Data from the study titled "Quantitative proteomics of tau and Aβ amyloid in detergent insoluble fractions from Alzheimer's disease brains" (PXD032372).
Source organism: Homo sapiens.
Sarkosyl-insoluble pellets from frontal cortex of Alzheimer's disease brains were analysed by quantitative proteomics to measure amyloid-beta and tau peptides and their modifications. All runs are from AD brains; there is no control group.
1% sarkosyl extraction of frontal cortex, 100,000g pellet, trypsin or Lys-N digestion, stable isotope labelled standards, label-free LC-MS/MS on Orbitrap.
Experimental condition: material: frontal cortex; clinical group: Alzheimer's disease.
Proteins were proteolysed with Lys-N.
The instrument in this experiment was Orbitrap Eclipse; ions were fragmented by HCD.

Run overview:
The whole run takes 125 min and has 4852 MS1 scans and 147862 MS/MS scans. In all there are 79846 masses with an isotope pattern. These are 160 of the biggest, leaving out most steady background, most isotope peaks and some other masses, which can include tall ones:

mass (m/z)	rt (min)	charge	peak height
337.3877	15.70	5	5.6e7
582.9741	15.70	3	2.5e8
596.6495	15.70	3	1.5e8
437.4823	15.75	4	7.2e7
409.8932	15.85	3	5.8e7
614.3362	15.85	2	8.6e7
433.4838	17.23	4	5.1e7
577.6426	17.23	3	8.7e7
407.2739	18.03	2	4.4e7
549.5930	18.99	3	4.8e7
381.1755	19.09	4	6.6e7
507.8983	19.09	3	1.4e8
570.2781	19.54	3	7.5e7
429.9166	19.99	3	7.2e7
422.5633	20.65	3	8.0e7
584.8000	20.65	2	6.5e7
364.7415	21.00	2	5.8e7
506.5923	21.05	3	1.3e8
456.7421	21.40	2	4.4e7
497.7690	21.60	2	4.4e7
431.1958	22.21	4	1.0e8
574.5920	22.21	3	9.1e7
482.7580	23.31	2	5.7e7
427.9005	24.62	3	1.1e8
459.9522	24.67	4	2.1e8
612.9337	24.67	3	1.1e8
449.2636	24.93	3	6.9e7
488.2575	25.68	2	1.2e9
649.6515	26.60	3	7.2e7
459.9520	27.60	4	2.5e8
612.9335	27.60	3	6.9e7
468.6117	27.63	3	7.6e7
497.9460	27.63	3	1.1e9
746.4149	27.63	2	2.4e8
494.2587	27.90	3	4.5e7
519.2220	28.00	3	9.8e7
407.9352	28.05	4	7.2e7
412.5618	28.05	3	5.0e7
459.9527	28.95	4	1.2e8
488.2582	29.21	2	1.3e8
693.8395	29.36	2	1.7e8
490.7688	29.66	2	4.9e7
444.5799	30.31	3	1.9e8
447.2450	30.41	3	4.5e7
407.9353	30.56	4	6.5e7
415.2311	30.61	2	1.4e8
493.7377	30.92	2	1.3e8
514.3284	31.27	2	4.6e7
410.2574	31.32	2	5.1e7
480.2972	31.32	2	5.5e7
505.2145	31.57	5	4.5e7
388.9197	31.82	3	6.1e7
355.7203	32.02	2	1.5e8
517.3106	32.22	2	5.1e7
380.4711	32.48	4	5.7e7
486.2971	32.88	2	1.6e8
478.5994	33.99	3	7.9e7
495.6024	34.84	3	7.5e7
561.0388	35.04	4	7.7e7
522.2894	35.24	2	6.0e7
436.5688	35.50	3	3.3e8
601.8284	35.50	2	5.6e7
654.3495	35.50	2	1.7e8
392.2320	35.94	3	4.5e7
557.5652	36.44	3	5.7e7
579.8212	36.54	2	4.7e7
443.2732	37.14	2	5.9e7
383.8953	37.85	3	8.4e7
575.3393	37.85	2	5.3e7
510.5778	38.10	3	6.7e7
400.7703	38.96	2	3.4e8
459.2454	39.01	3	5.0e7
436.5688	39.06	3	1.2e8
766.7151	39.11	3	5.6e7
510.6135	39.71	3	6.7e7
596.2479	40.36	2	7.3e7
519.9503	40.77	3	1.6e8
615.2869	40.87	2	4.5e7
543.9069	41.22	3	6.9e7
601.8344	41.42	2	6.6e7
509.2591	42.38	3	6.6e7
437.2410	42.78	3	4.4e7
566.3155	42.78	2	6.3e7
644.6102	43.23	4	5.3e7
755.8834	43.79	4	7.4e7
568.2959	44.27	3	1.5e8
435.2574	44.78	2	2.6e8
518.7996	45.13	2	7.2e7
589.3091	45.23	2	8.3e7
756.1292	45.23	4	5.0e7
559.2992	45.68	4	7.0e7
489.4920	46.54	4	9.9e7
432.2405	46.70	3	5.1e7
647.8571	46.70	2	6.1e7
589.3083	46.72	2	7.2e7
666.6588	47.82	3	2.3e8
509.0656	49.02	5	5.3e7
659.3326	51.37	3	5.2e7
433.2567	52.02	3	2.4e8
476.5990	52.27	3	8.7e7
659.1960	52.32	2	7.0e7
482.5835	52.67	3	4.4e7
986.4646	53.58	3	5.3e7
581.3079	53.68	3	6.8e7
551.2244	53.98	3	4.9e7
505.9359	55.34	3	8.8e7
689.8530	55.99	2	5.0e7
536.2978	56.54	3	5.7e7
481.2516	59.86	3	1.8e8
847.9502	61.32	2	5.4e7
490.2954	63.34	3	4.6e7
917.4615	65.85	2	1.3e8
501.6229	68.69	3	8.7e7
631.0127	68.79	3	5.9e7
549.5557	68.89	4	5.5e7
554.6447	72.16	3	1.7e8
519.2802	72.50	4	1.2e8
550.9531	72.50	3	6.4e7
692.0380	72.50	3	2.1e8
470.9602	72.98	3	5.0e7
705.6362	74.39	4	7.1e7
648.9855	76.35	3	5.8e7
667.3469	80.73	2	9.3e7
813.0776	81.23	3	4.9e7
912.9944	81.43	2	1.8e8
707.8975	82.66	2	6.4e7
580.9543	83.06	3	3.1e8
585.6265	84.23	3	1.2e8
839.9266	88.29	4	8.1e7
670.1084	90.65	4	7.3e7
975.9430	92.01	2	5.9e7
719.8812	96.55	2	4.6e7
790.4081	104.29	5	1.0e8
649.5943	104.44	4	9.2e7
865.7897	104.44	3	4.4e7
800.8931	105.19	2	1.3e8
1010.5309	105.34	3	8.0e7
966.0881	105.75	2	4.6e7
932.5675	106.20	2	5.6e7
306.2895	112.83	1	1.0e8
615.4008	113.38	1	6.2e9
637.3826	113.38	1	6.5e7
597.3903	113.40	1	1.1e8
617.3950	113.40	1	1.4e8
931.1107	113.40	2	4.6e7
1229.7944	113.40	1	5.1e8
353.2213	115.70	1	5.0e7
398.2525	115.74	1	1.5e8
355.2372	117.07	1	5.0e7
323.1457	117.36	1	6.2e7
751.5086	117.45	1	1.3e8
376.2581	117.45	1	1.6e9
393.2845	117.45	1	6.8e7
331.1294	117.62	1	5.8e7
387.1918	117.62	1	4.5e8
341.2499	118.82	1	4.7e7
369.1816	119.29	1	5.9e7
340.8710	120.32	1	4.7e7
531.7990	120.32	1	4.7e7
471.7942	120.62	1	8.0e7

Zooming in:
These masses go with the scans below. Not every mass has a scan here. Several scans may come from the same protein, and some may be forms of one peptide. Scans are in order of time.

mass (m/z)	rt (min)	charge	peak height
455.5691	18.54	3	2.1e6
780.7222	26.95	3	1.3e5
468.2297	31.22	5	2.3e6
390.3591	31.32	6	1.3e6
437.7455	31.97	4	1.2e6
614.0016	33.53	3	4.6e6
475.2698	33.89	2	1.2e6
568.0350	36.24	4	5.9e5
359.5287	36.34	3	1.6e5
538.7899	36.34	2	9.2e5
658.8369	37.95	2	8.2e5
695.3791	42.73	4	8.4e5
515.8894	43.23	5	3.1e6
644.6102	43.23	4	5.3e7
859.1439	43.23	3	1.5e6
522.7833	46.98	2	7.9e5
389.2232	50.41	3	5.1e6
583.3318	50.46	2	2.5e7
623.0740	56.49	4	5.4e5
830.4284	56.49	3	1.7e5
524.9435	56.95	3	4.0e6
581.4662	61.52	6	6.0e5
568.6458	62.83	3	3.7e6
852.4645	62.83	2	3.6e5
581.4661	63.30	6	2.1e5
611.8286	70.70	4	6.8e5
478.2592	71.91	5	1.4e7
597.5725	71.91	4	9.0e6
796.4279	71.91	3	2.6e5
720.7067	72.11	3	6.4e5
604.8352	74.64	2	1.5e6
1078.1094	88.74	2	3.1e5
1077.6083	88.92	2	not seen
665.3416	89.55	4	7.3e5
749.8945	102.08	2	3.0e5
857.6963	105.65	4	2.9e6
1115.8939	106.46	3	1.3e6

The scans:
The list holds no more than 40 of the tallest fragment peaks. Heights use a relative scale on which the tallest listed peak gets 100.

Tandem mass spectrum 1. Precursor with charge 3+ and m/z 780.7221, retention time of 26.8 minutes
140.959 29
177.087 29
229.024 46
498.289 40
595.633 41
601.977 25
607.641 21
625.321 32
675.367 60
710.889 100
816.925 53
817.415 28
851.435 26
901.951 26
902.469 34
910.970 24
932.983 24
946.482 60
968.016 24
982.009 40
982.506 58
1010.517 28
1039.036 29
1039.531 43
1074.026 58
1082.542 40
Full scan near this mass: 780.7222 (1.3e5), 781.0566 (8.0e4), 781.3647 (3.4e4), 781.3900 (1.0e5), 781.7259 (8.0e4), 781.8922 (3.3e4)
Ions assigned:
177.087 → y2
498.289 → b9²⁺
675.367 → b12²⁺
710.889 → b13²⁺
816.925 → b15²⁺
851.435 → b16-H2O²⁺
901.951 → b17-H2O²⁺
902.469 → b17-NH3²⁺
910.970 → b17²⁺
946.482 → b18²⁺
982.009 → b19²⁺
982.506 → b19²⁺ iso1
1010.517 → b20²⁺
1039.036 → b21²⁺
1039.531 → b21²⁺ iso1
1074.026 → b22-NH3²⁺
1082.542 → b22²⁺
Top candidate: KRSRVAPAEPQEAPDSTAAGGSAS (confidence 0.90)
From: Triokinase/FMN cyclase (TKFC, Q3LXA3)

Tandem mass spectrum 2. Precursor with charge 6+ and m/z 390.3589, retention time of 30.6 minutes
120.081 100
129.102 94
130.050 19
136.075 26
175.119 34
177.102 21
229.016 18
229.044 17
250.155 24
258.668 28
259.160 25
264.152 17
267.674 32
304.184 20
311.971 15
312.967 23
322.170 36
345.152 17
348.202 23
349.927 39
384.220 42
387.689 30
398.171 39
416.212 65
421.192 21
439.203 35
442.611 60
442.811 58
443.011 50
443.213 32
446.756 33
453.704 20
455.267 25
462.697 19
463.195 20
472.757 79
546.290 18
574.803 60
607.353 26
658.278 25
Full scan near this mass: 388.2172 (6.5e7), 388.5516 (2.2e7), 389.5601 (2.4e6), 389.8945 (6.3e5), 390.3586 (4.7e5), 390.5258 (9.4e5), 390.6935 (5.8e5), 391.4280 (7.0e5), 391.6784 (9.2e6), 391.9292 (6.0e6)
Ions assigned:
120.081 → immonium F
175.119 → y1
416.212 → y6²⁺
453.704 → b7-NH3²⁺
472.757 → y7²⁺
546.290 → y8²⁺
574.803 → y9²⁺
Top candidate: KHEERQDEHGFISREFHR (confidence 0.90)
From: Alpha-crystallin B chain (CRYAB, P02511)

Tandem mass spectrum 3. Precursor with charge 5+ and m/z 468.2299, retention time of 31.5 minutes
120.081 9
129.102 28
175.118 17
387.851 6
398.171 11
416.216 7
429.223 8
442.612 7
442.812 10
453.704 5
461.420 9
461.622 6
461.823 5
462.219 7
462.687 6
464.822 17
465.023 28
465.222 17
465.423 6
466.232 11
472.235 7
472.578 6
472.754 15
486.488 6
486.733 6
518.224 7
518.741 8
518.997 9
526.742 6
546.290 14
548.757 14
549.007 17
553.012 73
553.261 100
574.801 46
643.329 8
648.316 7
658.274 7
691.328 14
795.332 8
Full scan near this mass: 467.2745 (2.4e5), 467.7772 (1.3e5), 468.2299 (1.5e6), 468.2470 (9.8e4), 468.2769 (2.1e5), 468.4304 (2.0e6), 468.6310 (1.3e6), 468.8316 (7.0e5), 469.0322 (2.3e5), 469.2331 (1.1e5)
The same neutral mass as scan 2, at another charge. The peaks in common include that scan's y1, y6²⁺, y7²⁺, y8²⁺ and y9²⁺.
Ions assigned:
120.081 → immonium F
175.118 → y1
416.216 → y6²⁺
429.223 → y10³⁺
442.612 → y17⁵⁺
442.812 → y17⁵⁺ iso1
453.704 → b7-NH3²⁺
462.219 → b7²⁺
464.822 → p-NH3⁵⁺
465.023 → p-NH3⁵⁺ iso1
465.222 → p-NH3⁵⁺ iso2
465.423 → p-NH3⁵⁺ iso3
472.235 → y11³⁺
472.754 → y7²⁺
518.224 → b8-NH3²⁺
526.742 → b8²⁺
546.290 → y8²⁺
553.261 → y13³⁺
574.801 → y9²⁺
643.329 → y10²⁺
648.316 → y15³⁺
691.328 → y16³⁺
Top candidate: KHEERQDEHGFISREFHR (confidence 0.99)
From: Alpha-crystallin B chain (CRYAB, P02511)

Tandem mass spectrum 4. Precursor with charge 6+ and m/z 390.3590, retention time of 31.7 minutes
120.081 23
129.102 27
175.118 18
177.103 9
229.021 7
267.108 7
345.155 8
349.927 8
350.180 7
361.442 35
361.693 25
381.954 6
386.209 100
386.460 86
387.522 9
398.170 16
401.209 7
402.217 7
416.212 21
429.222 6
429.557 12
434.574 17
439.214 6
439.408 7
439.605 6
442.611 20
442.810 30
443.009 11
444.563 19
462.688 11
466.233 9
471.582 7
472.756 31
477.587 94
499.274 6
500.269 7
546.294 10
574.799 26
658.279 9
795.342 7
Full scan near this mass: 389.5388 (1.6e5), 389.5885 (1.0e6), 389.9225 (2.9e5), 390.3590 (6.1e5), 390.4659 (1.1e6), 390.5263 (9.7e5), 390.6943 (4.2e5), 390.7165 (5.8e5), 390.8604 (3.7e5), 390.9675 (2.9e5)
Same precursor as scan 2. Shared peaks include that scan's y1, y6²⁺, y7²⁺, y8²⁺ and y9²⁺.
Ions assigned:
120.081 → immonium F
175.118 → y1
387.522 → p-NH3⁶⁺
416.212 → y6²⁺
429.222 → y10³⁺
472.756 → y7²⁺
546.294 → y8²⁺
574.799 → y9²⁺
Top candidate: KHEERQDEHGFISREFHR (confidence 0.90)
From: Alpha-crystallin B chain (CRYAB, P02511)

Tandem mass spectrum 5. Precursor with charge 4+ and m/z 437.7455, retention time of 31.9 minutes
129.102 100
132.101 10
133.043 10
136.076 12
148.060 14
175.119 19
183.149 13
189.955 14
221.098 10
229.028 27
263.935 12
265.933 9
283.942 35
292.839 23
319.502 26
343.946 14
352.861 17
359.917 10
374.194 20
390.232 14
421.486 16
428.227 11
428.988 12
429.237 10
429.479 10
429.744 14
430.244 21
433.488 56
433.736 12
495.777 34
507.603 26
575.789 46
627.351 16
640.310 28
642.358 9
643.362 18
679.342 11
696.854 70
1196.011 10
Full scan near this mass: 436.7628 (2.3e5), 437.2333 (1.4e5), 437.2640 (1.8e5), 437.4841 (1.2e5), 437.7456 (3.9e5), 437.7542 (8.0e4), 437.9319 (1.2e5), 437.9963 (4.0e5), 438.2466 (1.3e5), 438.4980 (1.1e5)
Ions assigned:
133.043 → immonium C(cam)
136.076 → immonium Y
175.119 → y1
292.839 → y7³⁺
390.232 → y6²⁺
428.227 → b7-NH3²⁺
429.744 → y7-H2O²⁺
430.244 → y7-NH3²⁺
433.488 → p-NH3⁴⁺
433.736 → p-NH3⁴⁺ iso1
495.777 → y8²⁺
507.603 → y12³⁺
575.789 → y9²⁺
640.310 → y10²⁺
696.854 → y11²⁺
Top candidate: KVKLEC(+57.02)NPTARIYR (confidence 0.99)
From: Rap1 GTPase-activating protein 1 (RAP1GAP, P47736)

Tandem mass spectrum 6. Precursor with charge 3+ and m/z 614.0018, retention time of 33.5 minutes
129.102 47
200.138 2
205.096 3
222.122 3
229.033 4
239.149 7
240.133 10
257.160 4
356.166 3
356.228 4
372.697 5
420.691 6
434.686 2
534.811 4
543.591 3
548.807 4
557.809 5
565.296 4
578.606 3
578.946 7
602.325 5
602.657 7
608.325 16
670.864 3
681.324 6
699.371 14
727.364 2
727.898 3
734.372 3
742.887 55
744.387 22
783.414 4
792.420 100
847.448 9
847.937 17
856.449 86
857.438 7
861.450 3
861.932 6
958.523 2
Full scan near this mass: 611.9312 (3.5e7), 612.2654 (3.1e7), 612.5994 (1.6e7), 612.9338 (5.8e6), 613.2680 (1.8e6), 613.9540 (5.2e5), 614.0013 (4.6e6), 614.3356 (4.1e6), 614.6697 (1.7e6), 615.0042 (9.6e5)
Ions assigned:
239.149 → b2-H2O
240.133 → b2-NH3
257.160 → b2
356.228 → b3
372.697 → y6²⁺
548.807 → b10²⁺
557.809 → y9²⁺
608.325 → p-NH3³⁺
670.864 → y11²⁺
699.371 → y12²⁺
727.364 → y6-NH3
734.372 → y13-NH3²⁺
742.887 → y13²⁺
744.387 → y6
783.414 → y14-H2O²⁺
792.420 → y14²⁺
847.448 → y15-H2O²⁺
847.937 → y15-NH3²⁺
856.449 → y15²⁺
958.523 → y8
Top candidate: KQVSGPERTIPITREE (confidence 0.99)
From: Alpha-crystallin B chain (CRYAB, P02511)

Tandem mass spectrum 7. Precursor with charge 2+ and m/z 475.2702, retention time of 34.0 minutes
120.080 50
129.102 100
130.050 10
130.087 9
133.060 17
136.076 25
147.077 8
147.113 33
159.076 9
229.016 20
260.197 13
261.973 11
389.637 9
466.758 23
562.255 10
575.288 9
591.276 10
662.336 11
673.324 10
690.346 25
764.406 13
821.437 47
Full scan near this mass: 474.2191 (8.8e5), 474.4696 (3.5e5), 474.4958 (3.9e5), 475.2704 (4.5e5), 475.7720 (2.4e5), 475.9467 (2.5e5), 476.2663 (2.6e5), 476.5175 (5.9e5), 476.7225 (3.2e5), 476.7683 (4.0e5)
Ions assigned:
120.080 → immonium F
129.102 → y1-H2O
130.087 → y1-NH3
147.113 → y1
260.197 → y2
466.758 → p-NH3²⁺
591.276 → b5
673.324 → b6-NH3
690.346 → b6
821.437 → y7
Top candidate: KGFEEVIK (confidence 0.99)
From: Mitochondrial import receptor subunit TOM70 (TOMM70, O94826)

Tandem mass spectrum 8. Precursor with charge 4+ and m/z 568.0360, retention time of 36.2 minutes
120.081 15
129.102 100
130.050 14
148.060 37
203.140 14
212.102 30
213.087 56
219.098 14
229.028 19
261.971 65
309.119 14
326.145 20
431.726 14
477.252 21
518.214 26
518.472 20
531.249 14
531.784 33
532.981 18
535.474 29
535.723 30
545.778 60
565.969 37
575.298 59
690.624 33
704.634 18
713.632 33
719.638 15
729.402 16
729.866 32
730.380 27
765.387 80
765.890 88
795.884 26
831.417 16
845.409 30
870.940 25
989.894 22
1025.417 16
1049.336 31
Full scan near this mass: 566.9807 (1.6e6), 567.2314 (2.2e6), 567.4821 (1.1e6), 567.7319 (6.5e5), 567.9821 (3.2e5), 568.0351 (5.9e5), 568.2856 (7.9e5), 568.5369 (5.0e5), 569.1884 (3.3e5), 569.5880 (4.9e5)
Ions assigned:
120.081 → immonium F
129.102 → b2²⁺
203.140 → y2
326.145 → int TSH
531.784 → b10-H2O²⁺
575.298 → b11-H2O²⁺
729.866 → b14²⁺
765.387 → b15²⁺
765.890 → b15²⁺ iso1
870.940 → b17²⁺
Top candidate: KKPNTVSTSHSGSFAPNNPDLA (confidence 0.60)
From: Rap1 GTPase-activating protein 1 (RAP1GAP, P47736), if the peptide is right

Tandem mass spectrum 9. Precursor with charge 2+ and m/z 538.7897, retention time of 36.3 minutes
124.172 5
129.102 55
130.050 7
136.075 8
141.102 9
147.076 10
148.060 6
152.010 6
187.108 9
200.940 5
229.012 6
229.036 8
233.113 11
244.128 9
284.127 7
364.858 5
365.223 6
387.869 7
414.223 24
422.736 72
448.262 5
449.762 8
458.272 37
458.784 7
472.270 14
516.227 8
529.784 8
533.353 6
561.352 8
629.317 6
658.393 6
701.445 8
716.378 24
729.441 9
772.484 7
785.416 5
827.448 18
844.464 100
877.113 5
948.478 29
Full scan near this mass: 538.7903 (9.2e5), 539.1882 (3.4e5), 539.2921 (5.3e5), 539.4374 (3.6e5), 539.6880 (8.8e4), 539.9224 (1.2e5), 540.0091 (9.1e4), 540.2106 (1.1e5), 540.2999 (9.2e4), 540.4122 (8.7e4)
Ions assigned:
136.075 → immonium Y
233.113 → y2
365.223 → b6²⁺
414.223 → b7-NH3²⁺
422.736 → b7²⁺
448.262 → b3
472.270 → b8²⁺
516.227 → y5
529.784 → p-H2O²⁺
533.353 → a4
561.352 → b4
629.317 → y6
658.393 → b5
701.445 → a6
729.441 → b6
785.416 → y7
827.448 → b7-NH3
844.464 → b7
948.478 → y8
Top candidate: KYRIPADVD (confidence 0.99)
From: Alpha-crystallin B chain (CRYAB, P02511)

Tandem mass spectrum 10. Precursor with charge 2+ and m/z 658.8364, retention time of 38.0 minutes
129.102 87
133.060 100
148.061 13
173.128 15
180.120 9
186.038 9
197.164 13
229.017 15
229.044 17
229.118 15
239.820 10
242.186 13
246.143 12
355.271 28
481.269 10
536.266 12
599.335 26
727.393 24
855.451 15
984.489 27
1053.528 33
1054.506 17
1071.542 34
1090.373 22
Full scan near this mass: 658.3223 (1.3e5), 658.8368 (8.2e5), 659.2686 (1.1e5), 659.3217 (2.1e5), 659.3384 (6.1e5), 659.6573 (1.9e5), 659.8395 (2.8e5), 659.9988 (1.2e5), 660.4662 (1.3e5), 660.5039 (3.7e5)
Ions assigned:
133.060 → y1
229.118 → y2-NH3
242.186 → b2
246.143 → y2
355.271 → b3
536.266 → b9²⁺
599.335 → b5
727.393 → b6
855.451 → b7
984.489 → b8
1053.528 → b9-H2O
1054.506 → b9-NH3
1071.542 → b9
Top candidate: KIIEDQQESLN (confidence 0.99)
From: Lupus La protein (SSB, P05455)

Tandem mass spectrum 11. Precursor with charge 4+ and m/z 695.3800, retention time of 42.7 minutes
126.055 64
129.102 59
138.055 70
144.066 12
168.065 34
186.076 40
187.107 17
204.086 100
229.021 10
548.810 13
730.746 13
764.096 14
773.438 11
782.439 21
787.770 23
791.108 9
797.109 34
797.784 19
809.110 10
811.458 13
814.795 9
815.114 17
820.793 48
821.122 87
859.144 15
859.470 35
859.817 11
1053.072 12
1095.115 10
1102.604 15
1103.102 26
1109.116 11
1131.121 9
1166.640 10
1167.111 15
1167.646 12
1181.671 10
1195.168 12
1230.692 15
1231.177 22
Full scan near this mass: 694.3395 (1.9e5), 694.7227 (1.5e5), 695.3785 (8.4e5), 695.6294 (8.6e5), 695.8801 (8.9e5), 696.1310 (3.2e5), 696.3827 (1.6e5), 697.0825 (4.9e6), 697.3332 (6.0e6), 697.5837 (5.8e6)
Ions assigned: no assignments
Top candidate: not identified

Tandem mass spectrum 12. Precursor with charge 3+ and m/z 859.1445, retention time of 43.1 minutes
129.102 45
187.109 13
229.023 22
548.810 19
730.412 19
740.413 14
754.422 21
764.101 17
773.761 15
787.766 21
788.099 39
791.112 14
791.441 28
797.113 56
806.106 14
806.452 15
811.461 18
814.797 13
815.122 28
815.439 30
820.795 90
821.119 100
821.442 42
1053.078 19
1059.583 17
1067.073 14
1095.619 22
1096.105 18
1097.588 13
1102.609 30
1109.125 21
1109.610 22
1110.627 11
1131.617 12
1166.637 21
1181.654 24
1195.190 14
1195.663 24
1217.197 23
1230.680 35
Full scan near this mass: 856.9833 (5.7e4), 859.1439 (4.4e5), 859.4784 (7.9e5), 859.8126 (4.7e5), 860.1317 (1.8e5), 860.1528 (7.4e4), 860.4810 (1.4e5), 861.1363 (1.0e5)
Relative to scan 6, the neutral mass is about 735.43 Da heavier. Shared peaks include scan 6's b10²⁺. Shifted by that mass, divided by the ion's charge: scan 6's y6²⁺ to 740.413 (y14²⁺ here), y12²⁺ to 1067.073 (y20²⁺ here).
Ions assigned:
187.109 → y2
548.810 → b10²⁺
740.413 → y14²⁺
773.761 → y22³⁺
1059.583 → b19²⁺
1067.073 → y20²⁺
1109.125 → b20²⁺
1230.680 → b23²⁺
Top candidate: KQVSGPERTIPITREEKPAVTAAP (confidence 0.90)
From: Alpha-crystallin B chain (CRYAB, P02511)

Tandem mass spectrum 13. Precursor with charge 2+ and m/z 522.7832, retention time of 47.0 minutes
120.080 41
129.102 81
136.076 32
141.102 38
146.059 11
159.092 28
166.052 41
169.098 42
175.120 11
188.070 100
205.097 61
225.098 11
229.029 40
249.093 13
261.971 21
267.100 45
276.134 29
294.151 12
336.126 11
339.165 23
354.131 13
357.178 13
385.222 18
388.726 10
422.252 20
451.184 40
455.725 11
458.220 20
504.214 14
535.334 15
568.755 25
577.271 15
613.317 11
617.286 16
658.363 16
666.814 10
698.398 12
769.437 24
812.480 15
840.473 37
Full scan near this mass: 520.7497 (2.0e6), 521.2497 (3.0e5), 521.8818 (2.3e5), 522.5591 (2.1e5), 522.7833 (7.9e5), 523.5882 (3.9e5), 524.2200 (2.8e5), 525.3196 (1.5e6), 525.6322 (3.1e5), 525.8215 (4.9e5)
Ions assigned:
136.076 → immonium Y
159.092 → immonium W
205.097 → y1
276.134 → y2
385.222 → b7²⁺
422.252 → b4
535.334 → b5
698.398 → b6
769.437 → b7
812.480 → a8
840.473 → b8
Top candidate: KVGHLYAAW (confidence 0.99)
From: Hyaluronan and proteoglycan link protein 2 (HAPLN2, Q9GZV7)

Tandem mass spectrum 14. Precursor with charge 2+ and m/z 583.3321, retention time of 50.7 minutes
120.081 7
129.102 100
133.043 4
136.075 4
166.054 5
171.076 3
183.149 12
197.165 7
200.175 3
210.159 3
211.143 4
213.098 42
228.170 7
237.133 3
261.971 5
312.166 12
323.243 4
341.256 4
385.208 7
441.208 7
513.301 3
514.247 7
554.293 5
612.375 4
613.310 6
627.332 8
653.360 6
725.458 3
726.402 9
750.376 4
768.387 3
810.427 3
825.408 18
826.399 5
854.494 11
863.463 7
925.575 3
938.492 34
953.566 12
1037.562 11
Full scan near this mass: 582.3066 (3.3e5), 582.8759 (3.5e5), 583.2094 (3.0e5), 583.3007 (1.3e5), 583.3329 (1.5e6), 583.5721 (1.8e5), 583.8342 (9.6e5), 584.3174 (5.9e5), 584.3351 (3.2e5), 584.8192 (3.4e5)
Ions assigned:
200.175 → a2
210.159 → b2-H2O
211.143 → b2-NH3
213.098 → y2
228.170 → b2
237.133 → int VH
312.166 → y3
323.243 → b3-H2O
341.256 → b3
385.208 → int VLGD
441.208 → y4
513.301 → b5
554.293 → y5
612.375 → b6
653.360 → y6
725.458 → b7
750.376 → y7-H2O
768.387 → y7
825.408 → y8
854.494 → b8
925.575 → a9
938.492 → y9
953.566 → b9
1037.562 → y10
Top candidate: KVLGDVIEVHG (confidence 0.99)
From: Alpha-crystallin B chain (CRYAB, P02511)

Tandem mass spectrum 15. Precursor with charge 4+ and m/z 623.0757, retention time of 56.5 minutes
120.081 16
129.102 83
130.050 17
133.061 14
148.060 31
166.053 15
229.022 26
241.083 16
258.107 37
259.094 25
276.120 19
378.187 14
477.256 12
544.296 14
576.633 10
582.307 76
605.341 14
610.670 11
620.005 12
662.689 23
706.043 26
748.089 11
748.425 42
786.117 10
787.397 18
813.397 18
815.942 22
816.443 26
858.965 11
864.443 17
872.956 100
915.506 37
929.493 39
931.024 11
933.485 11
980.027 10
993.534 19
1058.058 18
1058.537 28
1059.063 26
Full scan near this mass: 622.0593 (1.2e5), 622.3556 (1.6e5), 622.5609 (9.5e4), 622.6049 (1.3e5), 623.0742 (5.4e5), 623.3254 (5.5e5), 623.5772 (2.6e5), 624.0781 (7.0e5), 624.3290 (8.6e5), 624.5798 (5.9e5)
Ions assigned:
120.081 → immonium F
130.050 → y1-H2O
148.060 → y1
258.107 → y2-H2O
259.094 → y2-NH3
276.120 → y2
544.296 → b16³⁺
582.307 → b17³⁺
620.005 → b18³⁺
662.689 → b19³⁺
815.942 → b16²⁺
816.443 → b16²⁺ iso1
864.443 → b17-NH3²⁺
872.956 → b17²⁺
929.493 → b18²⁺
993.534 → b19²⁺
1058.058 → b20²⁺
Top candidate: KSGPFGSRRSSAIGIENIQEVQE (confidence 0.90)
From: Rap1 GTPase-activating protein 1 (RAP1GAP, P47736)

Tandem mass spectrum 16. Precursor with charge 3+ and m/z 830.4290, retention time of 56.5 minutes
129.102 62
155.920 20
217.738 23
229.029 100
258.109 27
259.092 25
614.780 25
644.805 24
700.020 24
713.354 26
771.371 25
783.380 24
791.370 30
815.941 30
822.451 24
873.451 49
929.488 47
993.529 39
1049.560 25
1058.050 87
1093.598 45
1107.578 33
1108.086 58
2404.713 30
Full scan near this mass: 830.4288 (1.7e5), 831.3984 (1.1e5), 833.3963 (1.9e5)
Same neutral mass as scan 15, in a different charge state and at about the same time. Shared peaks include that scan's b16²⁺, b18²⁺, b19²⁺ and b20²⁺.
Ions assigned:
258.109 → y2-H2O
259.092 → y2-NH3
815.941 → b16²⁺
929.488 → b18²⁺
993.529 → b19²⁺
1058.050 → b20²⁺
1107.578 → b21²⁺
1108.086 → b21²⁺ iso1
Top candidate: KSGPFGSRRSSAIGIENIQEVQE (confidence 0.60)
From: Rap1 GTPase-activating protein 1 (RAP1GAP, P47736), if the peptide is right

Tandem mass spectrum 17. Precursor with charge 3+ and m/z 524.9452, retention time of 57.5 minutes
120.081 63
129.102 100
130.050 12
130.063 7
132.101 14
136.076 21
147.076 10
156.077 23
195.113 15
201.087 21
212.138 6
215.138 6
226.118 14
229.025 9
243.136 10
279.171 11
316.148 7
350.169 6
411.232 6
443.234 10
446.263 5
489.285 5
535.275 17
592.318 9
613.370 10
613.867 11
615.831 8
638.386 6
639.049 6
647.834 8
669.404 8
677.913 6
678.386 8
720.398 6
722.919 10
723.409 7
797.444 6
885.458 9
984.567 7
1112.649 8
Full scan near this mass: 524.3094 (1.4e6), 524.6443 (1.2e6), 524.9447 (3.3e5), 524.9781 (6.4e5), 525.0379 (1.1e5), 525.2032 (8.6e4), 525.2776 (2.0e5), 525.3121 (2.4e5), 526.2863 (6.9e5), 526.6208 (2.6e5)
Ions assigned:
120.081 → immonium F
132.101 → y1
226.118 → b2-NH3
279.171 → y2
443.234 → b7²⁺
535.275 → b9²⁺
647.834 → b11²⁺
885.458 → b7
Top candidate: KNREPLM(+15.99)PSPQFI (confidence 0.90)
From: Mitochondrial import receptor subunit TOM70 (TOMM70, O94826)

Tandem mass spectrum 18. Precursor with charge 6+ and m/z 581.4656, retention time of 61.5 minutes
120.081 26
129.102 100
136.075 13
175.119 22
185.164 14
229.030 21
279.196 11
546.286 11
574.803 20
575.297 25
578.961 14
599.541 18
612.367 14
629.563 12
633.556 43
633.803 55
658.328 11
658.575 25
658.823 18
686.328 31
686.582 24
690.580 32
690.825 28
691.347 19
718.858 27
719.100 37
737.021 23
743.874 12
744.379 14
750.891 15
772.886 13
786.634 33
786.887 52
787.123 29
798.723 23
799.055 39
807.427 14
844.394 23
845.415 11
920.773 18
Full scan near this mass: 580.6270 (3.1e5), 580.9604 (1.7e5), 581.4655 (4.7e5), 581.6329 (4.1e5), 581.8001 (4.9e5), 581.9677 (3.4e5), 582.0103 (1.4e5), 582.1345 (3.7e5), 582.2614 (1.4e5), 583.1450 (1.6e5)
Compared with scan 3, this peptide measures about 1146.64 Da heavier. The peaks in common include that scan's y1, y8²⁺ and y9²⁺.
Ions assigned:
120.081 → immonium F
175.119 → y1
546.286 → y8²⁺
574.803 → y9²⁺
612.367 → b6
737.021 → y17³⁺
744.379 → y5
798.723 → y19³⁺
799.055 → y19³⁺ iso1
844.394 → y20³⁺
Top candidate: KVLGDVIEVHGKHEERQDEHGFISREFHR (confidence 0.90)
From: Alpha-crystallin B chain (CRYAB, P02511)

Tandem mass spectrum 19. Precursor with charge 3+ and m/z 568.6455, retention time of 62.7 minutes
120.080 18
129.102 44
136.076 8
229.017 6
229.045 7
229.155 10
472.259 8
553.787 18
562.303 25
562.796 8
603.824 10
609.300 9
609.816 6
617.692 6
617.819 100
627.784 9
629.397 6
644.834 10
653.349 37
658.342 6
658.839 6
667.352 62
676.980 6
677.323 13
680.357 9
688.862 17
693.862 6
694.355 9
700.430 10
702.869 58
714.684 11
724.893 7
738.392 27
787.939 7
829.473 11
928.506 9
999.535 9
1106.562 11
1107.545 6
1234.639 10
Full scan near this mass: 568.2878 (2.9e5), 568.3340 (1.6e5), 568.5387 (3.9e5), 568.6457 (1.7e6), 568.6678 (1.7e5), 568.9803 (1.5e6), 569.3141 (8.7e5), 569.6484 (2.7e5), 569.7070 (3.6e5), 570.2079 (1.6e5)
Ions assigned:
120.080 → immonium F
136.076 → immonium Y
229.155 → y2
472.259 → b9²⁺
553.787 → b10²⁺
609.300 → b11-NH3²⁺
617.819 → b11²⁺
658.342 → b12-H2O²⁺
658.839 → b12-NH3²⁺
667.352 → b12²⁺
693.862 → b13-H2O²⁺
694.355 → b13-NH3²⁺
702.869 → b13²⁺
738.392 → b14²⁺
1106.562 → b10
1234.639 → b11
Top candidate: KSNFPARAAYQVAALP (confidence 0.90)
From: 2-iminobutanoate/2-iminopropanoate deaminase (RIDA, P52758)

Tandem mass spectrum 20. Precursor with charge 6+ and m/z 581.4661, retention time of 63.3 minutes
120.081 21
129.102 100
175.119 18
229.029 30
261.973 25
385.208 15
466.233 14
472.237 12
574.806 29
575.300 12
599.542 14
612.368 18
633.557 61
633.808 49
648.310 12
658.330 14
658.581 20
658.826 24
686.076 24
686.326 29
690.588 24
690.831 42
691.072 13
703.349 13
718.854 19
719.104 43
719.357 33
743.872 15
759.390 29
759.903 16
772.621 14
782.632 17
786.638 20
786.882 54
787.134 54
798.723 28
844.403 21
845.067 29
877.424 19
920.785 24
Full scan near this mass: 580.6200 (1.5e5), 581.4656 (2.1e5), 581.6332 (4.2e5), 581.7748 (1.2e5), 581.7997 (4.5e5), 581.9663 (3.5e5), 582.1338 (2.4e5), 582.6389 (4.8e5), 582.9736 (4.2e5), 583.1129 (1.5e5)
Same precursor as scan 18, but 2 min later. Shared peaks include that scan's b6, y1, y9²⁺, y19³⁺ and y20³⁺.
Ions assigned:
120.081 → immonium F
175.119 → y1
472.237 → y11³⁺
574.806 → y9²⁺
612.368 → b6
648.310 → y15³⁺
798.723 → y19³⁺
844.403 → y20³⁺
877.424 → y21³⁺
Top candidate: KVLGDVIEVHGKHEERQDEHGFISREFHR (confidence 0.90)
From: Alpha-crystallin B chain (CRYAB, P02511)

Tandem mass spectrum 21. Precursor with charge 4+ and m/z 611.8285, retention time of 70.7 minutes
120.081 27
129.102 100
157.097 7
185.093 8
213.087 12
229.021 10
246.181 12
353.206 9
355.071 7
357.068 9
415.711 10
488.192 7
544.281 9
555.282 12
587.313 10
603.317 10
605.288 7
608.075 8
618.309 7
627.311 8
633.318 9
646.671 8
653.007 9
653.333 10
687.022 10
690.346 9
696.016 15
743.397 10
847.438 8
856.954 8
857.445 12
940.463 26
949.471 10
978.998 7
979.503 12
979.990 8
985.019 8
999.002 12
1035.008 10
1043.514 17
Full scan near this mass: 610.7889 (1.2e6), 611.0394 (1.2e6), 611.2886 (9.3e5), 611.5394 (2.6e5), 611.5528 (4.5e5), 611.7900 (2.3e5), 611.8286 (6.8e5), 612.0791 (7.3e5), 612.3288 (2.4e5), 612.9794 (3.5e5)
Ions assigned:
120.081 → immonium F
246.181 → y2
415.711 → b7-NH3²⁺
653.007 → b16³⁺
696.016 → b17³⁺
847.438 → b7
856.954 → b14-H2O²⁺
857.445 → b14-NH3²⁺
978.998 → b16²⁺
979.503 → b16²⁺ iso1
1035.008 → b17-NH3²⁺
1043.514 → b17²⁺
Top candidate: KDRFSVNLDVKH(+57.02)FSPEELKV (confidence 0.15); or KDRFSVNLDVKHFSPE(+57.02)ELKV (confidence 0.05); or KDRFSVNLD(+57.02)VKHFSPEELKV (confidence 0.05); or KDRFSVNLDVK(+57.02)HFSPEELKV (confidence 0.05)
These differ only in where the modification sits.
From: Alpha-crystallin B chain (CRYAB, P02511), if the peptide is right

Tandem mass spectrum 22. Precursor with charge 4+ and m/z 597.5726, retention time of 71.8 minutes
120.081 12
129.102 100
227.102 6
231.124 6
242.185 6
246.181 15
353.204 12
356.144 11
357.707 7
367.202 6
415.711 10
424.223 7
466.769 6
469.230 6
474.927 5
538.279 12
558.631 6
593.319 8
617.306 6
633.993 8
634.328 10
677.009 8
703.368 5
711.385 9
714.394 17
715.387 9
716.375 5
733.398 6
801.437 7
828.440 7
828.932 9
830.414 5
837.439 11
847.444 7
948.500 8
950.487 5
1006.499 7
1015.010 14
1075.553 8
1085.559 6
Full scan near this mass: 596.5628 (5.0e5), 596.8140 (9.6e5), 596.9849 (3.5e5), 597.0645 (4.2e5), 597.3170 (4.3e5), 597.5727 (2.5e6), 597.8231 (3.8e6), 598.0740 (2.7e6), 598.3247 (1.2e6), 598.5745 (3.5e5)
Ions assigned:
120.081 → immonium F
227.102 → b2-NH3
242.185 → int LK
246.181 → y2
356.144 → int PEE
357.707 → y6²⁺
367.202 → b6²⁺
415.711 → b7-NH3²⁺
424.223 → b7²⁺
469.230 → int PEEL
538.279 → b9²⁺
558.631 → b14³⁺
593.319 → p-NH3⁴⁺
617.306 → b5-NH3
633.993 → b16³⁺
634.328 → b5
677.009 → b17³⁺
711.385 → b12-H2O²⁺
714.394 → y6
715.387 → y18³⁺
716.375 → b6-NH3
733.398 → b6
801.437 → y7
828.440 → b14-H2O²⁺
828.932 → b14-NH3²⁺
830.414 → b7-NH3
837.439 → b14²⁺
847.444 → b7
948.500 → y8
950.487 → b16²⁺
1006.499 → b17-NH3²⁺
1015.010 → b17²⁺
1075.553 → b9
1085.559 → y9
Top candidate: KDRFSVNLDVKHFSPEELKV (confidence 0.99)
From: Alpha-crystallin B chain (CRYAB, P02511)

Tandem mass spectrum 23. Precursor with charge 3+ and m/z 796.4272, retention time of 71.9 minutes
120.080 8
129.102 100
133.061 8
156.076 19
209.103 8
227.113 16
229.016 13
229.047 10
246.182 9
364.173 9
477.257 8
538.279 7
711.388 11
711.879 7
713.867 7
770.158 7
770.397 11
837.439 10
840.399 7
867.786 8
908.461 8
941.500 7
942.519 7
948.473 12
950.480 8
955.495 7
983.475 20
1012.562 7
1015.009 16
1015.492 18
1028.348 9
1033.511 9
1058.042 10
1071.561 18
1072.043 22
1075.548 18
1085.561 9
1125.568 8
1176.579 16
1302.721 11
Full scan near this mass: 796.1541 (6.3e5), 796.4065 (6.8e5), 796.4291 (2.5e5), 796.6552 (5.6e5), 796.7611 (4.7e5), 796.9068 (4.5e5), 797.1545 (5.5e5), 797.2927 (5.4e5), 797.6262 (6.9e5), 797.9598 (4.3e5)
The same neutral mass as scan 22, at another charge and at about the same time. Recurring here: scan 22's b9, b9²⁺, b14²⁺, b16²⁺, b17²⁺, y2 and y9.
Ions assigned:
120.080 → immonium F
246.182 → y2
538.279 → b9²⁺
711.388 → b12-H2O²⁺
711.879 → b12-NH3²⁺
837.439 → b14²⁺
942.519 → b8-H2O
950.480 → b16²⁺
1015.009 → b17²⁺
1071.561 → b18²⁺
1075.548 → b9
1085.561 → y9
1302.721 → b11
Top candidate: KDRFSVNLDVKHFSPEELKV (confidence 0.90)
From: Alpha-crystallin B chain (CRYAB, P02511)

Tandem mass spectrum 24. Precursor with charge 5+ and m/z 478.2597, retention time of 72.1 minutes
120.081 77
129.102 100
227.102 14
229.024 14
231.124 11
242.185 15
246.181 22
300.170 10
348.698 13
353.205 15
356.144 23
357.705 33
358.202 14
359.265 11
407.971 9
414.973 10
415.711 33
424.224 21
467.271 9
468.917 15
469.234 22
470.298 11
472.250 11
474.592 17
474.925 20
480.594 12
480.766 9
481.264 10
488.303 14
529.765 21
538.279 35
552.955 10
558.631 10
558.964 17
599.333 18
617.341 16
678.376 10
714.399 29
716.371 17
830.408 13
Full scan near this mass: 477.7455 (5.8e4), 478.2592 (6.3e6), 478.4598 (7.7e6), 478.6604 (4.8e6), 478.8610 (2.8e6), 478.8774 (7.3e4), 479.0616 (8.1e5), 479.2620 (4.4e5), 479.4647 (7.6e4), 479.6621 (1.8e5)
The same neutral mass as scan 22, in a different charge state and at about the same time. Recurring here: scan 22's b7²⁺, b9²⁺, b14³⁺, y2, y6 and y6²⁺.
Ions assigned:
120.081 → immonium F
227.102 → b2-NH3
242.185 → int LK
246.181 → y2
300.170 → y5-H2O²⁺
348.698 → y6-H2O²⁺
356.144 → int PEE
357.705 → y6²⁺
358.202 → b6-H2O²⁺
359.265 → y3
415.711 → b7-NH3²⁺
424.224 → b7²⁺
470.298 → y4-H2O
472.250 → b8-NH3²⁺
480.594 → b12³⁺
480.766 → b8²⁺
481.264 → b8²⁺ iso1
488.303 → y4
529.765 → b9-NH3²⁺
538.279 → b9²⁺
558.631 → b14³⁺
558.964 → b14³⁺ iso1
599.333 → y5-H2O
617.341 → y5
714.399 → y6
716.371 → b6-NH3
830.408 → b7-NH3
Top candidate: KDRFSVNLDVKHFSPEELKV (confidence 0.90)
From: Alpha-crystallin B chain (CRYAB, P02511)

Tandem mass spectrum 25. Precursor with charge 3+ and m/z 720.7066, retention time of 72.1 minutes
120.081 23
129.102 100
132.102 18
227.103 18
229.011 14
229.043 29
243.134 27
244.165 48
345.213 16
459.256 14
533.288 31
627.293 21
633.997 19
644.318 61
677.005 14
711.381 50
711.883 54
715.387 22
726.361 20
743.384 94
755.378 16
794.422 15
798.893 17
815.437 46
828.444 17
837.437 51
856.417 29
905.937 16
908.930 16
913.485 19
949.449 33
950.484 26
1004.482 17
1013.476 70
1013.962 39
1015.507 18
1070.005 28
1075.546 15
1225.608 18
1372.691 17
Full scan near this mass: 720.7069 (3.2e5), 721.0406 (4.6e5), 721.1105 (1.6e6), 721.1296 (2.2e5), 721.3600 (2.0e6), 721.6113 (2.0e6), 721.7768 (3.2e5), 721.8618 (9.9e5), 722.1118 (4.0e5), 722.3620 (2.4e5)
Compared with scan 23, this peptide measures about 227.16 Da lighter. Shared peaks include scan 23's b9, b14²⁺ and b16²⁺.
Ions assigned:
120.081 → immonium F
132.102 → y1
227.103 → b2-NH3
243.134 → y2-H2O
711.381 → b12-H2O²⁺
711.883 → b12-NH3²⁺
715.387 → b6-H2O
755.378 → y13-NH3²⁺
798.893 → y14-NH3²⁺
828.444 → b14-H2O²⁺
837.437 → b14²⁺
950.484 → b16²⁺
1075.546 → b9
Top candidate: KDRFSVNLDVKHFSPEEL (confidence 0.60)
From: Alpha-crystallin B chain (CRYAB, P02511), if the peptide is right

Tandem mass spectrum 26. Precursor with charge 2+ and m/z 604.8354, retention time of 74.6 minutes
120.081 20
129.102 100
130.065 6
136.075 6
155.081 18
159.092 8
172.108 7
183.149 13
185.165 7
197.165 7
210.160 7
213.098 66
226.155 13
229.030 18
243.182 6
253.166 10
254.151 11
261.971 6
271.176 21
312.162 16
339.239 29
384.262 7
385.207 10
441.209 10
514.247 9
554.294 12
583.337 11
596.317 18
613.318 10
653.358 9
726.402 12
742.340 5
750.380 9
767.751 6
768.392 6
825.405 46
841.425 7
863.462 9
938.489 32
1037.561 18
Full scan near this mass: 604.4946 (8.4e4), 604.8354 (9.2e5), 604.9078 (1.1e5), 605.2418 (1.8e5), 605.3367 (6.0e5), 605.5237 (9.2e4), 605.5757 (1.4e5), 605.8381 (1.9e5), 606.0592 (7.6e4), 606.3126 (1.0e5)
Compared with scan 14, this peptide measures about 43.01 Da heavier. Recurring here: that scan's y3, y4, y5, y6, y7, y8, y9 and y10. Shifted by that mass: that scan's b2 to 271.176, b3 to 384.262.
Ions assigned:
172.108 → b1
213.098 → y2
243.182 → a2
253.166 → b2-H2O
254.151 → b2-NH3
271.176 → b2
312.162 → y3
384.262 → b3
385.207 → int VLGD
441.209 → y4
554.294 → y5
596.317 → p-NH3²⁺
653.358 → y6
750.380 → y7-H2O
768.392 → y7
825.405 → y8
938.489 → y9
1037.561 → y10
Top candidate: (+43.01)-KVLGDVIEVHG (confidence 0.90)
From: Alpha-crystallin B chain (CRYAB, P02511)

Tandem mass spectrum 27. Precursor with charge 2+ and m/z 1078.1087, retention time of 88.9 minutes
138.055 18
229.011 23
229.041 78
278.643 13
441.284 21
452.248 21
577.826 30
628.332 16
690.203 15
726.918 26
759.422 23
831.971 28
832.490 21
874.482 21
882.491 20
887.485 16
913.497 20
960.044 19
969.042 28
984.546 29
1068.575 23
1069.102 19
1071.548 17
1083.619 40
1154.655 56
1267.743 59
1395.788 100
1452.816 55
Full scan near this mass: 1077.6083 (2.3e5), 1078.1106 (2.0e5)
Ions assigned:
577.826 → b11²⁺
726.918 → b14²⁺
759.422 → y8
831.971 → b16²⁺
882.491 → b17²⁺
887.485 → y9
913.497 → b8
960.044 → b19-NH3²⁺
984.546 → b9
1069.102 → p-NH3²⁺
1083.619 → b10
1154.655 → b11
1267.743 → b12
1395.788 → b13
1452.816 → b14
Top candidate: KGSRIEIEAVAIQGPLTTASL picked at isotope +1 (confidence 0.90)
From: 2-iminobutanoate/2-iminopropanoate deaminase (RIDA, P52758)

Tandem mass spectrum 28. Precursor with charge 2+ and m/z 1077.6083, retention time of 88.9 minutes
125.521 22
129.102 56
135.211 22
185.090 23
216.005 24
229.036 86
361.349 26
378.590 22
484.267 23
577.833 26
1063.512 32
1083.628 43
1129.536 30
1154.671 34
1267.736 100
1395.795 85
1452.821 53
Ions assigned:
577.833 → b11²⁺
1083.628 → b10
1154.671 → b11
1267.736 → b12
1395.795 → b13
1452.821 → b14
Top candidate: KGSRIEIEAVAIQGPLTTASL (confidence 0.90)
From: 2-iminobutanoate/2-iminopropanoate deaminase (RIDA, P52758)

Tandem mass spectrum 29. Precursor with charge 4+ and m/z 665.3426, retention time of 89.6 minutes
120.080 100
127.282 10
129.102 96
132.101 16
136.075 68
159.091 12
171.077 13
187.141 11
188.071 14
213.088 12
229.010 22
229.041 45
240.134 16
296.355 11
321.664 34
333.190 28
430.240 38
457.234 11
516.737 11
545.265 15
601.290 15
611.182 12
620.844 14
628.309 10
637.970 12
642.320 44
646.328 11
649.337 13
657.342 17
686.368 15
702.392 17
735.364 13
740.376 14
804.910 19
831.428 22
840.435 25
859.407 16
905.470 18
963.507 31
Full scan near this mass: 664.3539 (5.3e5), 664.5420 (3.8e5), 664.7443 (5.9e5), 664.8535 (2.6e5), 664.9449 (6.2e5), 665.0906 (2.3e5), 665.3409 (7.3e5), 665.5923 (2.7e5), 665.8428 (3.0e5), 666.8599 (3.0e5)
Ions assigned:
120.080 → immonium F
136.075 → immonium Y
159.091 → immonium W
333.190 → y2
457.234 → b4
702.392 → y5
804.910 → b14²⁺
831.428 → y6
840.435 → b15²⁺
905.470 → b8
Top candidate: KNVDLSTFYQNRAAAFEQLQKW picked at isotope +1 (confidence 0.90)
From: Mitochondrial import receptor subunit TOM70 (TOMM70, O94826)

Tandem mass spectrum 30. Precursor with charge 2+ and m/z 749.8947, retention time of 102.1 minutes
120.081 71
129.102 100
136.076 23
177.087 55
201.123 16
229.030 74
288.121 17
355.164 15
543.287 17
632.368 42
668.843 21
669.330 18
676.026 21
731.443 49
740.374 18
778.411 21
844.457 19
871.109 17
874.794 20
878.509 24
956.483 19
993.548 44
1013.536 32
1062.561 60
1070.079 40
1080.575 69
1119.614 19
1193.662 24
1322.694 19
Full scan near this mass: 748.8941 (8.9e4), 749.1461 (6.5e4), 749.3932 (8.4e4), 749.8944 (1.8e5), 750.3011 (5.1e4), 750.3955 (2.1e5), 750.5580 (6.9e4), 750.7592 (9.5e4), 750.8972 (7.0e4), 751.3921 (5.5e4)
Ions assigned:
120.081 → immonium F
177.087 → y2
201.123 → int SI
288.121 → y3-H2O
632.368 → b6
731.443 → b7
878.509 → b8
993.548 → b9
1062.561 → b10-H2O
1080.575 → b10
1193.662 → b11
1322.694 → b12
Top candidate: KGSIFVVFDSIESA (confidence 0.99)
From: Lupus La protein (SSB, P05455)

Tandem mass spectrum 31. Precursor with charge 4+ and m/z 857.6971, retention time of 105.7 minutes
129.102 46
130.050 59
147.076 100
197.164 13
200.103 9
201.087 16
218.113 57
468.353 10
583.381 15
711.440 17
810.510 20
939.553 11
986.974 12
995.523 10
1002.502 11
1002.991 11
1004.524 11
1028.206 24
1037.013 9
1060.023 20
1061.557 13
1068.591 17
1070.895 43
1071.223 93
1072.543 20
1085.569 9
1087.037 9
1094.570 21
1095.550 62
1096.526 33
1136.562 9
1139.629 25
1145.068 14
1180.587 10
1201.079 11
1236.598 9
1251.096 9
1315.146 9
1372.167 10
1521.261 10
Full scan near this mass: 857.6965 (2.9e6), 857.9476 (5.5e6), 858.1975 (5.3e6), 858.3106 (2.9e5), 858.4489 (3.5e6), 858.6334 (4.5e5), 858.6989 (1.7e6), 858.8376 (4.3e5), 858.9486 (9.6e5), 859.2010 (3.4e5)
Ions assigned:
130.050 → y1-NH3
147.076 → y1
200.103 → y2-H2O
201.087 → y2-NH3
218.113 → y2
468.353 → b4
583.381 → b5
711.440 → b6
810.510 → b7
939.553 → b8
1002.502 → y17²⁺
1004.524 → b26³⁺
1028.206 → b27³⁺
1060.023 → y18²⁺
1068.591 → b9
1070.895 → b28³⁺
1071.223 → b28³⁺ iso1
1094.570 → b29³⁺
1136.562 → y20-NH3²⁺
1139.629 → b10
1145.068 → y20²⁺
1180.587 → y21²⁺
1236.598 → y22-NH3²⁺
Top candidate: KILLDQVEEAVADFDEC(+57.02)IRLRPESALAQAQ (confidence 0.90)
From: Mitochondrial import receptor subunit TOM70 (TOMM70, O94826)

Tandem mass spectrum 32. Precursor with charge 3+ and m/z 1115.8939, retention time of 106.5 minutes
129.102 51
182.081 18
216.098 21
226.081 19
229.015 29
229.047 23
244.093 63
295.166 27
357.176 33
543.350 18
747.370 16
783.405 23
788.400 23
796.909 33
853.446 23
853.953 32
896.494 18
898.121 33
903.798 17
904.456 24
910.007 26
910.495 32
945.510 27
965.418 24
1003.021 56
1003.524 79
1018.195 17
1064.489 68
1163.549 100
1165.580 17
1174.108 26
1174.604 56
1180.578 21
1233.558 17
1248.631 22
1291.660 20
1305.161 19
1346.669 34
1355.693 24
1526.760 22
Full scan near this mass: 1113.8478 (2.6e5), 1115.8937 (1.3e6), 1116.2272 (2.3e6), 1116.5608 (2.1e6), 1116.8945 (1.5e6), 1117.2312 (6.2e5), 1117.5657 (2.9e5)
Ions assigned:
182.081 → y1
216.098 → int TN
226.081 → int NE-H2O
244.093 → int NE
295.166 → y2
357.176 → int NEI
747.370 → b14²⁺
788.400 → b15-NH3²⁺
796.909 → b15²⁺
853.446 → b16²⁺
853.953 → b16²⁺ iso1
910.007 → b17²⁺
945.510 → b18²⁺
965.418 → b9
1003.021 → b19²⁺
1003.524 → b19²⁺ iso1
1064.489 → b10
1163.549 → b11
1165.580 → b22-NH3²⁺
1174.108 → b22²⁺
1174.604 → b22²⁺ iso1
1291.660 → b12
1346.669 → b25-NH3²⁺
Top candidate: KAAGC(+57.02)DFTNVVKTTVLLADINDFNTVNEIY (confidence 0.90)
From: 2-iminobutanoate/2-iminopropanoate deaminase (RIDA, P52758)

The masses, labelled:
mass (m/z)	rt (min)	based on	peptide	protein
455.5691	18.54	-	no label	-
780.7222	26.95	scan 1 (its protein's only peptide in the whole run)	KRSRVAPAEPQEAPDSTAAGGSAS	TKFC (rests on one peptide)
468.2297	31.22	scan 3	KHEERQDEHGFISREFHR	CRYAB
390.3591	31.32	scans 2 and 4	KHEERQDEHGFISREFHR	CRYAB
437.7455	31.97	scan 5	KVKLEC(+57.02)NPTARIYR	RAP1GAP
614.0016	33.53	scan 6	KQVSGPERTIPITREE	CRYAB
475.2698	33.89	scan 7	KGFEEVIK	TOMM70
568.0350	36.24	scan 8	KKPNTVSTSHSGSFAPNNPDLA (uncertain)	RAP1GAP, if the peptide is right
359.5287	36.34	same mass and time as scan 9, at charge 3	KYRIPADVD	CRYAB
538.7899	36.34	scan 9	KYRIPADVD	CRYAB
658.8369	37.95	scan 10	KIIEDQQESLN	SSB
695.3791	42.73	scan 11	no label	-
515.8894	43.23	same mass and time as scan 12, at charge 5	KQVSGPERTIPITREEKPAVTAAP	CRYAB
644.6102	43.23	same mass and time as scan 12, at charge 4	KQVSGPERTIPITREEKPAVTAAP	CRYAB
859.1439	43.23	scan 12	KQVSGPERTIPITREEKPAVTAAP	CRYAB
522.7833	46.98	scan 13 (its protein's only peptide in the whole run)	KVGHLYAAW	HAPLN2 (rests on one peptide)
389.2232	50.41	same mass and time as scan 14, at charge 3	KVLGDVIEVHG	CRYAB
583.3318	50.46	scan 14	KVLGDVIEVHG	CRYAB
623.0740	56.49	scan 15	KSGPFGSRRSSAIGIENIQEVQE	RAP1GAP
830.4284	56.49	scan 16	KSGPFGSRRSSAIGIENIQEVQE (uncertain)	RAP1GAP, if the peptide is right
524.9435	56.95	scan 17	KNREPLM(+15.99)PSPQFI	TOMM70
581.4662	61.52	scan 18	KVLGDVIEVHGKHEERQDEHGFISREFHR	CRYAB
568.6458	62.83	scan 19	KSNFPARAAYQVAALP	RIDA
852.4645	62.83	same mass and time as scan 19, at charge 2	KSNFPARAAYQVAALP	RIDA
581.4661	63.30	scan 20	KVLGDVIEVHGKHEERQDEHGFISREFHR	CRYAB
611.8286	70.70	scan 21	KDRFSVNLDVKH(+57.02)FSPEELKV (only a guess)	CRYAB, if the peptide is right
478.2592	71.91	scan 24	KDRFSVNLDVKHFSPEELKV	CRYAB
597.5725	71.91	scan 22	KDRFSVNLDVKHFSPEELKV	CRYAB
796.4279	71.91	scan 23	KDRFSVNLDVKHFSPEELKV	CRYAB
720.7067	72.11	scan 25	KDRFSVNLDVKHFSPEEL (uncertain)	CRYAB, if the peptide is right
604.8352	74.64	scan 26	(+43.01)-KVLGDVIEVHG	CRYAB
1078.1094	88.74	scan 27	KGSRIEIEAVAIQGPLTTASL picked at isotope +1	RIDA
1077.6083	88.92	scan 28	KGSRIEIEAVAIQGPLTTASL	RIDA
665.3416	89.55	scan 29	KNVDLSTFYQNRAAAFEQLQKW picked at isotope +1	TOMM70
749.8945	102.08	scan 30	KGSIFVVFDSIESA	SSB
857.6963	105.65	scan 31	KILLDQVEEAVADFDEC(+57.02)IRLRPESALAQAQ	TOMM70
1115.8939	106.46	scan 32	KAAGC(+57.02)DFTNVVKTTVLLADINDFNTVNEIY	RIDA

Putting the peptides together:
- Scans 2, 3, 4, 6, 9, 12, 14, 18, 20, 22, 23, 24 and 26: 7 peptides of Alpha-crystallin B chain (CRYAB, P02511). These scans cover residues 72-129 and 150-173 of its 175 residues. Scans 21 and 25 may belong here too.
- Scans 5 and 15: 2 peptides of Rap1 GTPase-activating protein 1 (RAP1GAP, P47736). These scans cover residues 78-91 and 489-511 of its 663 residues. Scans 8 and 16 may belong here too.
- Scans 7, 17, 29 and 31: 4 peptides of Mitochondrial import receptor subunit TOM70 (TOMM70, O94826). These scans cover residues 148-169, 245-257, 411-440 and 463-470 of its 608 residues.
- Scans 10 and 30: 2 peptides of Lupus La protein (SSB, P05455). These scans cover residues 151-164 and 317-327 of its 408 residues.
- Scans 19, 27, 28 and 32: 3 peptides of 2-iminobutanoate/2-iminopropanoate deaminase (RIDA, P52758). These scans cover residues 67-96 and 101-137 of its 137 residues.